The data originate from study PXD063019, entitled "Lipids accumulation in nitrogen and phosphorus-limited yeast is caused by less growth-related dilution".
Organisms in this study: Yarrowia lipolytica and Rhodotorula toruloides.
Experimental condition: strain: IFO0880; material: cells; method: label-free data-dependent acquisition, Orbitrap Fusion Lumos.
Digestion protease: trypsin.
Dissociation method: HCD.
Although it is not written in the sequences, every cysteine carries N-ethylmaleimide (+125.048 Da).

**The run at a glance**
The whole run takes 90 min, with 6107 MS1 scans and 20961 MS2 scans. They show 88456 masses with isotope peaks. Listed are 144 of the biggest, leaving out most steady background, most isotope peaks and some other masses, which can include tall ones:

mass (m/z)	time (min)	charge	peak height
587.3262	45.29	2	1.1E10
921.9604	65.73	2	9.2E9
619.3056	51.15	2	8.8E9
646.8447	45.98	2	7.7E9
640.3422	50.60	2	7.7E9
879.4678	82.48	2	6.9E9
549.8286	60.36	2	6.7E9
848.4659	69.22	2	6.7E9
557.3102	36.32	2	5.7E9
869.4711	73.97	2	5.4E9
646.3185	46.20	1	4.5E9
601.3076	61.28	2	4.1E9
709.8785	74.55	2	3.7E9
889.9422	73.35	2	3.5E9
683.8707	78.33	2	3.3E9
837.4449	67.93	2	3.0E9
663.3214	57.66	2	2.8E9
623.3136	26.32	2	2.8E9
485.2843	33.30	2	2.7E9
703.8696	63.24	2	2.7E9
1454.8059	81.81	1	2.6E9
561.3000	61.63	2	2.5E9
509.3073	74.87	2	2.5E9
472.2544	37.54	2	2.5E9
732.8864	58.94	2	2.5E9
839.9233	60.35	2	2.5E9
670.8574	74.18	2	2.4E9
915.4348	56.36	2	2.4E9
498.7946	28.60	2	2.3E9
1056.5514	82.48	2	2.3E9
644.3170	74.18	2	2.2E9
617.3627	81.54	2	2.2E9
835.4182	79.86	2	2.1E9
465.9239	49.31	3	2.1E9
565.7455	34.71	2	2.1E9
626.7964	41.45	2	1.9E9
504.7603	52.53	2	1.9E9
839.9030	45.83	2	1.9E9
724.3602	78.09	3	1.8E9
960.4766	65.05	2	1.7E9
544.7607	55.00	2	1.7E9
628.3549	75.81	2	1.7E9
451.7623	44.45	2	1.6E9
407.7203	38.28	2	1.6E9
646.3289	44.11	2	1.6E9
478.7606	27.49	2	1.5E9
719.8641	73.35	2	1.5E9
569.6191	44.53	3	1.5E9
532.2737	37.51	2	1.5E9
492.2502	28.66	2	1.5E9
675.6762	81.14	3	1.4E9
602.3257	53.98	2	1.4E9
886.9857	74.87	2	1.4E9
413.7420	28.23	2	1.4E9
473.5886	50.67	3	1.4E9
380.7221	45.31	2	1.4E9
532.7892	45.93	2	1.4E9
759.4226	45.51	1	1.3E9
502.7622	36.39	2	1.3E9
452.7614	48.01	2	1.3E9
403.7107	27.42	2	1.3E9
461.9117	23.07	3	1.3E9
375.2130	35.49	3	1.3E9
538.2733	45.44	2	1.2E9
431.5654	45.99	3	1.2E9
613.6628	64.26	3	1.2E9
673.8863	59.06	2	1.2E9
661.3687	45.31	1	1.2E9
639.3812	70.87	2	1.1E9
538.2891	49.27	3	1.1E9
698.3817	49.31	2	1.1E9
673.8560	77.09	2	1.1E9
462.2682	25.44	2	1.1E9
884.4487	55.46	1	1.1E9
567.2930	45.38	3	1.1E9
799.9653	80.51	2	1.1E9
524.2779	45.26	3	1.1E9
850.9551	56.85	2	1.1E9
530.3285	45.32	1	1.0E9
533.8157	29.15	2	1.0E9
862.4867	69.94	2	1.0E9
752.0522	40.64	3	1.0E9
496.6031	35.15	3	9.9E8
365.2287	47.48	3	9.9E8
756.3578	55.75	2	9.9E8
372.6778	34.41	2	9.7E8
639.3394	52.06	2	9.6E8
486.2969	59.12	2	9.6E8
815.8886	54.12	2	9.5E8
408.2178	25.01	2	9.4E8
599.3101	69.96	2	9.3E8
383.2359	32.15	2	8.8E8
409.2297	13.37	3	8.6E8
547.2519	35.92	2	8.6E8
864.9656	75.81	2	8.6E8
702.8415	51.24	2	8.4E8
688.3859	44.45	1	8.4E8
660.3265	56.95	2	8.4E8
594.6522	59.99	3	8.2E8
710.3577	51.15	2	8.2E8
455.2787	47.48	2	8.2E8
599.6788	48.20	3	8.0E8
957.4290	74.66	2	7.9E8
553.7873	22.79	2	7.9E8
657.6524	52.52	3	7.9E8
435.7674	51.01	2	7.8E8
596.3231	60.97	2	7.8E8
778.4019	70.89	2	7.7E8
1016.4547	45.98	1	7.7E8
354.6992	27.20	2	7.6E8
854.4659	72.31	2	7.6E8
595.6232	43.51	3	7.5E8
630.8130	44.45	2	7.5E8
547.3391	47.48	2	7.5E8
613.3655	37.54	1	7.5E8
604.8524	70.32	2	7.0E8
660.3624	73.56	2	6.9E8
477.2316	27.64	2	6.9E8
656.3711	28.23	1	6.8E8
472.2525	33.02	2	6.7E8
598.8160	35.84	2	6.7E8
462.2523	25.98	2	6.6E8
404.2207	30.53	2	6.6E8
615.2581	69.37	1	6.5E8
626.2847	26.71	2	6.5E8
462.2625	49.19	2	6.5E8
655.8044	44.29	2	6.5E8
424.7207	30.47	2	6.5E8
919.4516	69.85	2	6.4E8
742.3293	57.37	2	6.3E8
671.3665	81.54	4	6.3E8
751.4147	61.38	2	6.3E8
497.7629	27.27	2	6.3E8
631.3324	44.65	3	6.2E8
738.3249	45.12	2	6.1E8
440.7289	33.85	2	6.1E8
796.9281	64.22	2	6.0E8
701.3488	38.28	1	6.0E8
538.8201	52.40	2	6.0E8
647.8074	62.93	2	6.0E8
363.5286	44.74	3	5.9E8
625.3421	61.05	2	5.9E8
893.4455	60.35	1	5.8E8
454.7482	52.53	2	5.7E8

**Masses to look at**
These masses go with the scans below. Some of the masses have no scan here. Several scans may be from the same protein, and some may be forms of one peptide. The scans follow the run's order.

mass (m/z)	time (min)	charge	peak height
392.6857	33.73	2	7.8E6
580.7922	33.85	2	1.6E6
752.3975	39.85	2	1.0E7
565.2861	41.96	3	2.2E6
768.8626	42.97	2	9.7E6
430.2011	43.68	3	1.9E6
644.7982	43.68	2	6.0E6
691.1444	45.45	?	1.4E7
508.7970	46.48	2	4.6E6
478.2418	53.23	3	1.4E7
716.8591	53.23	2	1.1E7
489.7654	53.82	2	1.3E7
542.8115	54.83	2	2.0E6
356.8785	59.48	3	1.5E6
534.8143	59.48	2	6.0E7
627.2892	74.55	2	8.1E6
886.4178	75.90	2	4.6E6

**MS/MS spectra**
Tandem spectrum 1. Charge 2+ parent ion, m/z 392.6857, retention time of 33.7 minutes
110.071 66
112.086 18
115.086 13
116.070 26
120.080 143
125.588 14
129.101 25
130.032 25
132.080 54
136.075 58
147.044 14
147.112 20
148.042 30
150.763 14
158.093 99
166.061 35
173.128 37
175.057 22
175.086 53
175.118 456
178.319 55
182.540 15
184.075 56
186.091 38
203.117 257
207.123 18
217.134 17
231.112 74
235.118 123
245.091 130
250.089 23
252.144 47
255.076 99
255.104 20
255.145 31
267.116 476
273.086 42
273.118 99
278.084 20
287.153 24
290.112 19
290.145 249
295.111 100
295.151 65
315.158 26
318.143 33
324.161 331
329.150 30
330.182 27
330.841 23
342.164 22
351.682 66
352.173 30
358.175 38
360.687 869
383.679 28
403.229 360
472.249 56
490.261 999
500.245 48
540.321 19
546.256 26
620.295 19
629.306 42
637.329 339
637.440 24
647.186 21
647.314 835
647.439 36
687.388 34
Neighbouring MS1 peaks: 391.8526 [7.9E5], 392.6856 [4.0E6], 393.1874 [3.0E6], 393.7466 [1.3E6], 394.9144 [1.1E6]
Peak labels: y1 147.11; y4 403.23; y5 490.26; y6 637.33; b2 295.11; y1-18 129.10; y5-18 472.25; b2-64 231.11; b3-64 318.14; a2 267.12; precursor-64(2+) 360.69; precursor-18(2+) 383.68; internal SGQ 273.12; immonium F 120.08
ID: M[Oxidation]FSGQAK, fairly confident, 95%
From: Uncharacterized protein (B0I71DRAFT_136856, A0A1D8NFX2, Yarrowia lipolytica)

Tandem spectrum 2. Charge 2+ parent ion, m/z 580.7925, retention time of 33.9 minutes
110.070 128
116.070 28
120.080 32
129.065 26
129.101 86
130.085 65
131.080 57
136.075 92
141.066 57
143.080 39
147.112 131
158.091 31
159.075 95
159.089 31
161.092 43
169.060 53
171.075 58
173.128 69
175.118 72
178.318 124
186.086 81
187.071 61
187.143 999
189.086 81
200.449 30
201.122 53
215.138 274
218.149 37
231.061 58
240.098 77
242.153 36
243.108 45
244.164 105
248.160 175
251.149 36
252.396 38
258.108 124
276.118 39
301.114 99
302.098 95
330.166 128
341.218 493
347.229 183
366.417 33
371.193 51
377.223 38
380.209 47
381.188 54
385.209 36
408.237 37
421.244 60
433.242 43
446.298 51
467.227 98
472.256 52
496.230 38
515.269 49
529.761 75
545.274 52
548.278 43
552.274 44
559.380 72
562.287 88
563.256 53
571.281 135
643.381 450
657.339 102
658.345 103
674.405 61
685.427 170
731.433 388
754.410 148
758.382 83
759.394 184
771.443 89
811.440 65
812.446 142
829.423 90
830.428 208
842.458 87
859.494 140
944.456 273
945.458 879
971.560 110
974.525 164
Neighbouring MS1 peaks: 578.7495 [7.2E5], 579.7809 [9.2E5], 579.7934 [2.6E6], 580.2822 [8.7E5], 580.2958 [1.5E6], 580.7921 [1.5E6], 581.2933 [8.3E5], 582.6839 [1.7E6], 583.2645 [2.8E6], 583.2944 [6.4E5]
Peak labels: nothing assigned
ID: unidentified
A peptide near this m/z would explain some peaks: TLDATGQMPPK [z=2] - y1 147.11; b2 215.14; y2 244.16; b3 330.17; y3 341.22; y4 472.26; y6 657.34; y7 758.38; y8 829.42; y9 944.46

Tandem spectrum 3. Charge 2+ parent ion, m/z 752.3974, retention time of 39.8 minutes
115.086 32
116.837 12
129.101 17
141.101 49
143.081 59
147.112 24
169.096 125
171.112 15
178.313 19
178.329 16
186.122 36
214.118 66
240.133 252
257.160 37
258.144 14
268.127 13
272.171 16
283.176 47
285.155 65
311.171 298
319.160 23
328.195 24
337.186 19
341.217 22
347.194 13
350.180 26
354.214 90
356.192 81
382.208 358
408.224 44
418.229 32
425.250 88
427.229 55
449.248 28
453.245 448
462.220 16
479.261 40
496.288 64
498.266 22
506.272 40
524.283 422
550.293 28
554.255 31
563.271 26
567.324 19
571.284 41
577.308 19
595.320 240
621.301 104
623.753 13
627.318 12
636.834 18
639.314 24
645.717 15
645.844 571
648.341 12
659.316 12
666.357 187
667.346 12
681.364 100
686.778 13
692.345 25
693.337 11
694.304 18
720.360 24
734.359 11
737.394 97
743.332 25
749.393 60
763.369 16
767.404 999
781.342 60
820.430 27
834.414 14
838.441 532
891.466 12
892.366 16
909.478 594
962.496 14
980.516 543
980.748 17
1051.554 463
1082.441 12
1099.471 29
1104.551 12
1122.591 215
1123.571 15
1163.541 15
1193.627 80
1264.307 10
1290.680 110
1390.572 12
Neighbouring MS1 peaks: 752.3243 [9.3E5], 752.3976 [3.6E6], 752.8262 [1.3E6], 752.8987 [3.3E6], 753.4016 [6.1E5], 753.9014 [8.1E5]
Peak labels: nothing assigned
ID: not identified

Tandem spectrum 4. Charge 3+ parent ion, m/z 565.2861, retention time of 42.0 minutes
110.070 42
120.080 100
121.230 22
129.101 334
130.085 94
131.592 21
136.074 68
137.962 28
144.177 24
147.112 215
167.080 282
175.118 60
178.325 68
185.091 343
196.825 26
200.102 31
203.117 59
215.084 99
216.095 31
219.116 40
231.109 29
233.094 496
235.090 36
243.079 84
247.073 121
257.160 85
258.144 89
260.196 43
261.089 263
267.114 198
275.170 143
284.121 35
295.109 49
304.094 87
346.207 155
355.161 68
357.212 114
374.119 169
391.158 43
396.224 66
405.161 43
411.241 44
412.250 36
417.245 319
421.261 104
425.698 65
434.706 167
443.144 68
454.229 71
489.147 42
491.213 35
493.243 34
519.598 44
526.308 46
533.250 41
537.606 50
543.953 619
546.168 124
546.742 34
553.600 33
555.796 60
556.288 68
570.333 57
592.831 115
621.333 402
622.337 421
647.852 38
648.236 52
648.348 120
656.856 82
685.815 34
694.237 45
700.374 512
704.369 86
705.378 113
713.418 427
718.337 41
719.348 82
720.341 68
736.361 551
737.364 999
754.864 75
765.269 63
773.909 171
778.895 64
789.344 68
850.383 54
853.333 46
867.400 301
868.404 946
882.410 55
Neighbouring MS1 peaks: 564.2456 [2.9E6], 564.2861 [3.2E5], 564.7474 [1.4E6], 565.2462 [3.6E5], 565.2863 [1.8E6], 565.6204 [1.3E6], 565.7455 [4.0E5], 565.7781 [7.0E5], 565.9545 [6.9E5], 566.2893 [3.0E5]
Peak labels: y1 147.11; y2 260.20; y7 713.42; y7(2+) 357.21; y8(2+) 421.26; y11(2+) 592.83; y12(2+) 656.86; y13(2+) 700.37; y14(2+) 773.91; b2 295.11; b7 853.33; b8(2+) 491.21; y1-18 129.10; y1-17 130.09; y8-18(2+) 412.25; y10-18(2+) 526.31; y12-18(2+) 647.85; y12-17(2+) 648.35; b7-64 789.34; a2 267.11; precursor-64(3+) 543.95; internal PGE 284.12; internal PGEA 355.16; internal PGEAV 454.23; immonium F 120.08
ID: M[Oxidation]FSQDEVKPGEAVIK, confident, 99%
From: Enoyl reductase (ER) domain-containing protein (AAT19DRAFT_12971, A0A2T0AD63)
Another precursor seems to contribute: EMMDGFAAQK [z=2] - b2 261.09; y2 275.17; y3 346.21; y4 417.25; y6 621.33; y7 736.36; y8 867.40

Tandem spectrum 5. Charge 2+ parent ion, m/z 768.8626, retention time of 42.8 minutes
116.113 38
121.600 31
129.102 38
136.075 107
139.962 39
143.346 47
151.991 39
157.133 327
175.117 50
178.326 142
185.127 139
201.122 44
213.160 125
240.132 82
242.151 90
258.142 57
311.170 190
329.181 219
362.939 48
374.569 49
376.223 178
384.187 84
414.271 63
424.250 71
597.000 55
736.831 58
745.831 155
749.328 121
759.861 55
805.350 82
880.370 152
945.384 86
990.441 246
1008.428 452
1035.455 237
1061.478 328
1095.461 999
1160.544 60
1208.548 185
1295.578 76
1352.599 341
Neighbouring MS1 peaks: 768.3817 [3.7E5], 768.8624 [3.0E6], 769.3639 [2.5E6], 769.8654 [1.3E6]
Peak labels: y6 749.33; y7 880.37; y9 1008.43; y10 1095.46; y11 1208.55; y12 1295.58; y13 1352.60; b2 185.13; b3 242.15; b4 329.18; y1-18 129.10; y2-18 258.14; b4-18 311.17; b5-18 424.25; a2 157.13; precursor-18(2+) 759.86; internal SI 201.12
ID: AIGSISGAMNEETEK, confident, 99%
From: BY PROTMAP: gi|472583837|gb|EMS21461.1| exportin-1 [Rhodosporidium toruloides NP11] gi|647402254|emb|CDR48536.1| RHTO0S18e02212g1_1 [Rhodosporidium toruloides] (FGENESH: predicted gene_4.45, A0A0K3CC03)

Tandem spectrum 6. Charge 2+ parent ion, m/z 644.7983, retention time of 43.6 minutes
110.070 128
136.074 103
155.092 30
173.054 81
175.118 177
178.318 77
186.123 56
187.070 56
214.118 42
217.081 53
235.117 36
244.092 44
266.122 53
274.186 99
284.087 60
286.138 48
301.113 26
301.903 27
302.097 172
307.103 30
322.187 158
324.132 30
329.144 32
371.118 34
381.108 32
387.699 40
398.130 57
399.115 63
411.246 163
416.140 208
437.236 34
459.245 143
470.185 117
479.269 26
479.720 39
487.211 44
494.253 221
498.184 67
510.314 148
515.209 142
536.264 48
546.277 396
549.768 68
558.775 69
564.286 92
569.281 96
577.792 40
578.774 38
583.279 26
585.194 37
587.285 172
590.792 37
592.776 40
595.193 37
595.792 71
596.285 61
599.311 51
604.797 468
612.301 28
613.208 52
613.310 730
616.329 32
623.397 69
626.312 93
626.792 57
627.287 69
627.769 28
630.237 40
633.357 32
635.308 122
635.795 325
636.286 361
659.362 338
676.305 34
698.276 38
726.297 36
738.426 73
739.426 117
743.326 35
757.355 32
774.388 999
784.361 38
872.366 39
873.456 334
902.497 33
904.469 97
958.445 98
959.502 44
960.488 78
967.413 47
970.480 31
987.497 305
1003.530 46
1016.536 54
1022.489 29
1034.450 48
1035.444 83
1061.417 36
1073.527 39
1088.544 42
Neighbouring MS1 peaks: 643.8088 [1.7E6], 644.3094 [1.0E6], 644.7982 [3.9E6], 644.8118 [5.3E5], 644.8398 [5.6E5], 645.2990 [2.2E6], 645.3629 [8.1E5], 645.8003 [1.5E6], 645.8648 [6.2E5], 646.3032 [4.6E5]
Peak labels: y1 175.12; y2 322.19; y3 459.25; y4 546.28; y5 659.36; y6 774.39; y6(2+) 387.70; y7 873.46; y7(2+) 437.24; y8 987.50; y8(2+) 494.25; y9(2+) 558.78; y10(2+) 587.29; b2 173.05; b3 302.10; b4 416.14; b5 515.21; b6 630.24; b7 743.33; b9 967.41; y6-17 757.36; y8-17 970.48; y9-18(2+) 549.77; y10-17(2+) 578.77; b3-18 284.09; b4-18 398.13; b4-17 399.12; b5-17 498.18; b6-17 613.21; b7-17 726.30; a5 487.21; precursor-18(2+) 635.80; precursor-17(2+) 636.29; internal NV-28 186.12; internal GE 187.07; internal NV 214.12; internal EN 244.09; internal GEN 301.11; internal NVD 329.14; immonium H 110.07
ID: DGENVDLSHFR, confident, 99%
From: BY PROTMAP: gi|472581558|gb|EMS19286.1| vacuolar membrane protein [Rhodosporidium toruloides NP11] gi|647403092|emb|CDR49266.1| RHTO0S24e02168g1_1 [Rhodosporidium toruloides] (FGENESH: predicted gene_9.431, A0A0K3CHT6)

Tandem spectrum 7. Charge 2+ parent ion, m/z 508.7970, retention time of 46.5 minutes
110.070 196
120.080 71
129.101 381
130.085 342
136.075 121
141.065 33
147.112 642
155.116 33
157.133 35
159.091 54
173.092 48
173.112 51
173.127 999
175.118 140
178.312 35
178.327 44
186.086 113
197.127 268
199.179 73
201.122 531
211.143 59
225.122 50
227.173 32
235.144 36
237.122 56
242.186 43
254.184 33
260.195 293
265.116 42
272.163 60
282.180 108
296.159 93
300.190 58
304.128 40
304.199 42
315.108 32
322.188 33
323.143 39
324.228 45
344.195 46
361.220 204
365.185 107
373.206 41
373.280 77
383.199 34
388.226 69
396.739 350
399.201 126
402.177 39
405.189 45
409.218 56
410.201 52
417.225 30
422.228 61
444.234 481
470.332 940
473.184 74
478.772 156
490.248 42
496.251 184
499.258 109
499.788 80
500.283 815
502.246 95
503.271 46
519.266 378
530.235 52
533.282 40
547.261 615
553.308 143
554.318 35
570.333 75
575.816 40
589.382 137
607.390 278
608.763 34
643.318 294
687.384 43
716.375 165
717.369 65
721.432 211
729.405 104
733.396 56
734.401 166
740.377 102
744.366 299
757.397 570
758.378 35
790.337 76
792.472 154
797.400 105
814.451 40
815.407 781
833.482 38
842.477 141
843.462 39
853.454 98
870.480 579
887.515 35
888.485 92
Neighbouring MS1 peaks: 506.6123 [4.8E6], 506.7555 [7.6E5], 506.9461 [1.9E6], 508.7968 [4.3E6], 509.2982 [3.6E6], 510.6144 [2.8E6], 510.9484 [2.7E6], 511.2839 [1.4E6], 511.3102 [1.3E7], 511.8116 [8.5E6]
Peak labels: y1 147.11; y2 260.20; y3 373.28; y4 470.33; y5 607.39; y5(2+) 304.20; y6 721.43; y6(2+) 361.22; y7 792.47; y7(2+) 396.74; b2 225.12; b3 296.16; b4 410.20; b5 547.26; b7 757.40; b8 870.48; y1-18 129.10; y1-17 130.09; y2-18 242.19; y7-17(2+) 388.23; b5-17 530.24; b7-17 740.38; b8-17 853.45; a2 197.13; a5 519.27; a7 729.41; precursor-18(2+) 499.79; precursor-17(2+) 500.28; internal AN 186.09; internal LL-28 199.18; internal PL 211.14; internal LL 227.17; internal ANH 323.14; internal PLL 324.23; immonium H 110.07
ID: [Gln->pyro-Glu]-QIANHPLLK, confident, 99%
From: BY PROTMAP: gi|472583352|gb|EMS20995.1| SNF3 family helicase/atpase [Rhodosporidium toruloides NP11] gi|647401772|emb|CDR48127.1| RHTO0S16e01838g1_1 [Rhodosporidium toruloides] (FGENESH: predicted gene_2.250, A0A0K3C9L0)

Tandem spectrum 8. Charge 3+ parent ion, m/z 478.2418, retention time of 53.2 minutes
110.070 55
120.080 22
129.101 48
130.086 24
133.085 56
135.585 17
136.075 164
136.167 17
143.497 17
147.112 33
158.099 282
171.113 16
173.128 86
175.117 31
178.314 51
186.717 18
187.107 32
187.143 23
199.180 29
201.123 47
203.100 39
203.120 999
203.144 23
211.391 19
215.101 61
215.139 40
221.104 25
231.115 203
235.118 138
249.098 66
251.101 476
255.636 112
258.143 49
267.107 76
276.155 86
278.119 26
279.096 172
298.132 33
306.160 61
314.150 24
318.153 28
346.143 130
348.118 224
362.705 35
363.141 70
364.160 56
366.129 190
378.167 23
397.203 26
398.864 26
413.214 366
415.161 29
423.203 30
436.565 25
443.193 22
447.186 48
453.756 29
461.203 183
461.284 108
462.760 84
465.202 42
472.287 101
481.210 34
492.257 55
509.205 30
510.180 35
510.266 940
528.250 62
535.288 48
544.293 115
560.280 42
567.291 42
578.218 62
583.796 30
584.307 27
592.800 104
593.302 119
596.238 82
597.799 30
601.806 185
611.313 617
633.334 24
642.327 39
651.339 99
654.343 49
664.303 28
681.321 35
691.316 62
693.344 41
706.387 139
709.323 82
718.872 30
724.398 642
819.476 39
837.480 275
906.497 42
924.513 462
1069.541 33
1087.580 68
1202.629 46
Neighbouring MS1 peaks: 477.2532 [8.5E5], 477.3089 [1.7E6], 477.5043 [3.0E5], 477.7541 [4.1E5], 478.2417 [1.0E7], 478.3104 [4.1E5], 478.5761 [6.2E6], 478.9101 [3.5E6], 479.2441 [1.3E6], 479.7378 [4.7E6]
Peak labels: y1 147.11; y2 276.16; y3 413.21; y4 510.27; y4(2+) 255.64; y5 611.31; y5(2+) 306.16; y6 724.40; y6(2+) 362.71; y7 837.48; y8 924.51; y8(2+) 462.76; y9 1087.58; y9(2+) 544.29; y10(2+) 601.81; y11(2+) 651.34; b2 231.12; b3 346.14; b4 509.21; b5 596.24; b6 709.32; y1-18 129.10; y1-17 130.09; y2-18 258.14; y4-18 492.26; y5-18 593.30; y6-18 706.39; y7-18 819.48; y8-18 906.50; y8-18(2+) 453.76; y9-18(2+) 535.29; y10-18(2+) 592.80; y11-18(2+) 642.33; b6-18 691.32; a2 203.12; a4 481.21; internal SL-28 173.13; internal VD-28 187.11; internal LT-28 187.14; internal SL 201.12; internal VD 215.10; internal LT 215.14; internal PH 235.12; internal HE-18 249.10; internal YS 251.10; internal HE 267.11; internal DY 279.10; internal DYS-18 348.12; internal PHE 364.16; internal DYS 366.13; internal VDY 378.17; immonium H 110.07; immonium Y 136.08
ID: MVDYSLLTPHEK, confident, 99%
From: BY PROTMAP: gi|472585171|gb|EMS22737.1| xaa-pro aminopeptidase [Rhodosporidium toruloides NP11] gi|647400063|emb|CDR45168.1| RHTO0S10e05952g1_1 [Rhodosporidium toruloides] (FGENESH: predicted gene_6.155, A0A0K3CFN2)

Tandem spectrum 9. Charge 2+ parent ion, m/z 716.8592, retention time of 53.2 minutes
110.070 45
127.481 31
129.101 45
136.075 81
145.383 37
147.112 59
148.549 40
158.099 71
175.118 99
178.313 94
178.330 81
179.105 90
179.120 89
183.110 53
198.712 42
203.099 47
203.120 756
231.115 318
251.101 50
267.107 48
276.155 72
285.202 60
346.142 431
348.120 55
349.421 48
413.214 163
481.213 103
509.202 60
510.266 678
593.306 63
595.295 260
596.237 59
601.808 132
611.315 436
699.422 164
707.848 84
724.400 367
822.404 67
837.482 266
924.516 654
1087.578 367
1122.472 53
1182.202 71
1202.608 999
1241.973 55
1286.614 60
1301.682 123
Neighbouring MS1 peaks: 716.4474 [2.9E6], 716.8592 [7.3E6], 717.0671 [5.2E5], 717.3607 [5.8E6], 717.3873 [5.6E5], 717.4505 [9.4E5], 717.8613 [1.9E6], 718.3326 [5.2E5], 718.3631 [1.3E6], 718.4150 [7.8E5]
Same neutral mass as scan 8, at another charge and at about the same time. Recurring here: that scan's y3, y4, y5, y6, y7, y8, y9 and y10(2+).
Peak labels: y1 147.11; y2 276.16; y3 413.21; y4 510.27; y5 611.32; y6 724.40; y7 837.48; y8 924.52; y9 1087.58; y10 1202.61; y10(2+) 601.81; y11 1301.68; b2 231.12; b3 346.14; b4 509.20; b5 596.24; b7 822.40; b11 1286.61; y1-18 129.10; y5-18 593.31; a2 203.12; a4 481.21; precursor-18(2+) 707.85; internal YS 251.10; internal HE 267.11; immonium H 110.07; immonium Y 136.08
ID: MVDYSLLTPHEK, confident, 99%
From: BY PROTMAP: gi|472585171|gb|EMS22737.1| xaa-pro aminopeptidase [Rhodosporidium toruloides NP11] gi|647400063|emb|CDR45168.1| RHTO0S10e05952g1_1 [Rhodosporidium toruloides] (FGENESH: predicted gene_6.155, A0A0K3CFN2)

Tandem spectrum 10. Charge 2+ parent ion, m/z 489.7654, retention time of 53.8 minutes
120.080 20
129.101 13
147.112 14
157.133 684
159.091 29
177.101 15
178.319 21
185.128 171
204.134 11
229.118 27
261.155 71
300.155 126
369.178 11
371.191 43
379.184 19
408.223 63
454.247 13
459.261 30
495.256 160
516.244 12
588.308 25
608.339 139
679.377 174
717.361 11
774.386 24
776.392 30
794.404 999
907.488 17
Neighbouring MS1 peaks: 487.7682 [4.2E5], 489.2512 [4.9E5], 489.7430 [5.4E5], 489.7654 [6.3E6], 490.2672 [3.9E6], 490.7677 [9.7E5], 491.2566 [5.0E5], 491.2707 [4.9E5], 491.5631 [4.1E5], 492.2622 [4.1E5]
Peak labels: y1 147.11; y2 204.13; y3 261.16; y4 408.22; y5 495.26; y6 608.34; y7 679.38; y8 794.40; y9 907.49; y9(2+) 454.25; b2 185.13; b3 300.16; b4 371.19; y1-18 129.10; y8-18 776.39; a2 157.13; internal ID 229.12; immonium F 120.08
ID: AIDALSFGGK, confident, 99%
From: BY PROTMAP: gi|472584499|gb|EMS22093.1| carbohydrate esterase family 9 protein [Rhodosporidium toruloides NP11] gi|647395160|emb|CDR36380.1| RHTO0S02e01354g1_1 [Rhodosporidium toruloides] (FGENESH: predicted gene_17.117, A0A0K3CQY1)

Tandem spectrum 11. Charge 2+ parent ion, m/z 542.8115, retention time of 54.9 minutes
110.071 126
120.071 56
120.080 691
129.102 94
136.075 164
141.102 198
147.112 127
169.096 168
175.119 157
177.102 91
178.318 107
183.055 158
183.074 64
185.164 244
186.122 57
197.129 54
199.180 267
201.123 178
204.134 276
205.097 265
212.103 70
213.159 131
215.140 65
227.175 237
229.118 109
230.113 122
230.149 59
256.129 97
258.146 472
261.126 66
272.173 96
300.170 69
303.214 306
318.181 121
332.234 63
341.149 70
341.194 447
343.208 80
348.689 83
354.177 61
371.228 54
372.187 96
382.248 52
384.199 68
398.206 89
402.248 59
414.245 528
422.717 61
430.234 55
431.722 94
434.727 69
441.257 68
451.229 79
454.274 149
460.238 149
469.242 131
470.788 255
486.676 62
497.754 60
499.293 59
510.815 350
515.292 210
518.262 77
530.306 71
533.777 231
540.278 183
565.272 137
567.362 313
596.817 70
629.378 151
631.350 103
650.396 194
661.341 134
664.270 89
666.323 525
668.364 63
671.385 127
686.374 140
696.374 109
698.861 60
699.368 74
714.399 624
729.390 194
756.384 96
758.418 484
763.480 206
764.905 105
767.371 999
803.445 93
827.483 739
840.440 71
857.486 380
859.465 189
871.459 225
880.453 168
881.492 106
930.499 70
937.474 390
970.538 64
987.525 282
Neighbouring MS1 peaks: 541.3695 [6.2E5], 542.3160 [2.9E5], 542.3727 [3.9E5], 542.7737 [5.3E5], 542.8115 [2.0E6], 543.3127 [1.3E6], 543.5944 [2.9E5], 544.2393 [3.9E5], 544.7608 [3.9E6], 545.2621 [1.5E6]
Peak labels: y1 147.11; y2 204.13; y3 341.19; y4 454.27; y5 567.36; y6 714.40; y7 827.48; y7(2+) 414.25; y8(2+) 470.79; y9(2+) 499.29; b3 258.15; b4 371.23; b5 518.26; b6 631.35; b8 881.49; b8(2+) 441.26; y1-18 129.10; y2-18 186.12; y6-64 650.40; y7-64 763.48; y7-64(2+) 382.25; a3 230.15; precursor-64(2+) 510.82; immonium H 110.07
ID: SGILM[Oxidation]LIHGK, confident, 99%
From: RHTO0S02e04566g1_1 (FGENESH: predicted gene_8.355, A0A061AGE6)

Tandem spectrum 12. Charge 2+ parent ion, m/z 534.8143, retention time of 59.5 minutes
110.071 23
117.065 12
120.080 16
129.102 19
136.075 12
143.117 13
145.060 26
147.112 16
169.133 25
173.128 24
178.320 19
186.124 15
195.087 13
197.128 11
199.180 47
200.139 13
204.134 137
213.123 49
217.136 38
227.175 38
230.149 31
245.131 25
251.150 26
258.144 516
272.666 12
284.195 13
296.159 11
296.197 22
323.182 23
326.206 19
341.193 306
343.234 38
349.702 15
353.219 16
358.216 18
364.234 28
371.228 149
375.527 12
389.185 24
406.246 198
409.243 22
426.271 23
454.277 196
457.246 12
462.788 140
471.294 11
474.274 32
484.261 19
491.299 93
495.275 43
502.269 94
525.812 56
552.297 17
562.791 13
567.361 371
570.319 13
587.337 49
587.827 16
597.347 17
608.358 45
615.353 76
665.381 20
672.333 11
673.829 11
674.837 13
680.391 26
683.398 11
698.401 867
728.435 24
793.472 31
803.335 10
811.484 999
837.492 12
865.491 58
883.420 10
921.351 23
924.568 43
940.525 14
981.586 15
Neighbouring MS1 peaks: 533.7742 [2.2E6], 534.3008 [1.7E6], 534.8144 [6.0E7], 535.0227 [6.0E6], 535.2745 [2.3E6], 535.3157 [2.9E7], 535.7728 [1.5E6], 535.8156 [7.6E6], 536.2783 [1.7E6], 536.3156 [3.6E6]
Against scan 11, the neutral mass is about 15.99 Da lighter. Shared peaks include scan 11's b3, b4, y1, y2, y3, y4 and y5. Shifted by that mass: that scan's b5 to 502.27, b6 to 615.35, b8 to 865.49, y6 to 698.40, y7 to 811.48.
Peak labels: y1 147.11; y2 204.13; y3 341.19; y4 454.28; y5 567.36; y6 698.40; y6(2+) 349.70; y7 811.48; y7(2+) 406.25; y8 924.57; y8(2+) 462.79; y9 981.59; y9(2+) 491.30; b2 145.06; b3 258.14; b4 371.23; b5 502.27; b6 615.35; b7 728.44; b8 865.49; y1-18 129.10; y2-18 186.12; y3-18 323.18; b4-18 353.22; b5-18 484.26; b6-18 597.35; a2 117.07; a3 230.15; a4 343.23; a5 474.27; precursor-18(2+) 525.81; internal HG 195.09; internal IL-28 199.18; internal LM-28 217.14; internal IL 227.18; internal LM 245.13; internal IH 251.15; internal GIL 284.20; internal ILM 358.22; internal LIH 364.23; internal MLIH 495.28; immonium H 110.07
ID: SGILMLIHGK, confident, 99%
From: RHTO0S02e04566g1_1 (FGENESH: predicted gene_8.355, A0A061AGE6)

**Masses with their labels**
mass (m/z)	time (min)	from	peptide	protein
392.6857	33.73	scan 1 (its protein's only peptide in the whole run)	M[Oxidation]FSGQAK	Uncharacterized protein (A0A1D8NFX2) (rests on one peptide)
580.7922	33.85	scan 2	no label	-
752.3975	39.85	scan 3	no label	-
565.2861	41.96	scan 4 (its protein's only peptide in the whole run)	M[Oxidation]FSQDEVKPGEAVIK	Enoyl reductase (ER) domain-containing protein (A0A2T0AD63) (rests on one peptide)
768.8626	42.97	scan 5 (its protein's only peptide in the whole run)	AIGSISGAMNEETEK	BY PROTMAP: gi|472583837|gb|EMS21461.1| exportin-1 [Rhodosporidium toruloides NP11] gi|647402254|emb|CDR48536.1| RHTO0S18e02212g1_1 [Rhodosporidium toruloides] (A0A0K3CC03) (rests on one peptide)
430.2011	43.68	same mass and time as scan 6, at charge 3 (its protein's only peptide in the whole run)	DGENVDLSHFR	BY PROTMAP: gi|472581558|gb|EMS19286.1| vacuolar membrane protein [Rhodosporidium toruloides NP11] gi|647403092|emb|CDR49266.1| RHTO0S24e02168g1_1 [Rhodosporidium toruloides] (A0A0K3CHT6) (rests on one peptide)
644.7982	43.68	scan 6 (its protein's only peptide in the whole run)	DGENVDLSHFR	BY PROTMAP: gi|472581558|gb|EMS19286.1| vacuolar membrane protein [Rhodosporidium toruloides NP11] gi|647403092|emb|CDR49266.1| RHTO0S24e02168g1_1 [Rhodosporidium toruloides] (A0A0K3CHT6) (rests on one peptide)
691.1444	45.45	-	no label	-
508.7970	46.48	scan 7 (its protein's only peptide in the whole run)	[Gln->pyro-Glu]-QIANHPLLK	BY PROTMAP: gi|472583352|gb|EMS20995.1| SNF3 family helicase/atpase [Rhodosporidium toruloides NP11] gi|647401772|emb|CDR48127.1| RHTO0S16e01838g1_1 [Rhodosporidium toruloides] (A0A0K3C9L0) (rests on one peptide)
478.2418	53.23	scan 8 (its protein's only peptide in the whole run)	MVDYSLLTPHEK	BY PROTMAP: gi|472585171|gb|EMS22737.1| xaa-pro aminopeptidase [Rhodosporidium toruloides NP11] gi|647400063|emb|CDR45168.1| RHTO0S10e05952g1_1 [Rhodosporidium toruloides] (A0A0K3CFN2) (rests on one peptide)
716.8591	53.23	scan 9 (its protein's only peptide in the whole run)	MVDYSLLTPHEK	BY PROTMAP: gi|472585171|gb|EMS22737.1| xaa-pro aminopeptidase [Rhodosporidium toruloides NP11] gi|647400063|emb|CDR45168.1| RHTO0S10e05952g1_1 [Rhodosporidium toruloides] (A0A0K3CFN2) (rests on one peptide)
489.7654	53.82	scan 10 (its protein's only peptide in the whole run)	AIDALSFGGK	BY PROTMAP: gi|472584499|gb|EMS22093.1| carbohydrate esterase family 9 protein [Rhodosporidium toruloides NP11] gi|647395160|emb|CDR36380.1| RHTO0S02e01354g1_1 [Rhodosporidium toruloides] (A0A0K3CQY1) (rests on one peptide)
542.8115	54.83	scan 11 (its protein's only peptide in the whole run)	SGILM[Oxidation]LIHGK	RHTO0S02e04566g1_1 (A0A061AGE6) (rests on one peptide)
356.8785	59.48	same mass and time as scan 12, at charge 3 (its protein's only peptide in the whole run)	SGILMLIHGK	RHTO0S02e04566g1_1 (A0A061AGE6) (rests on one peptide)
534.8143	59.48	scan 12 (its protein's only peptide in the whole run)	SGILMLIHGK	RHTO0S02e04566g1_1 (A0A061AGE6) (rests on one peptide)
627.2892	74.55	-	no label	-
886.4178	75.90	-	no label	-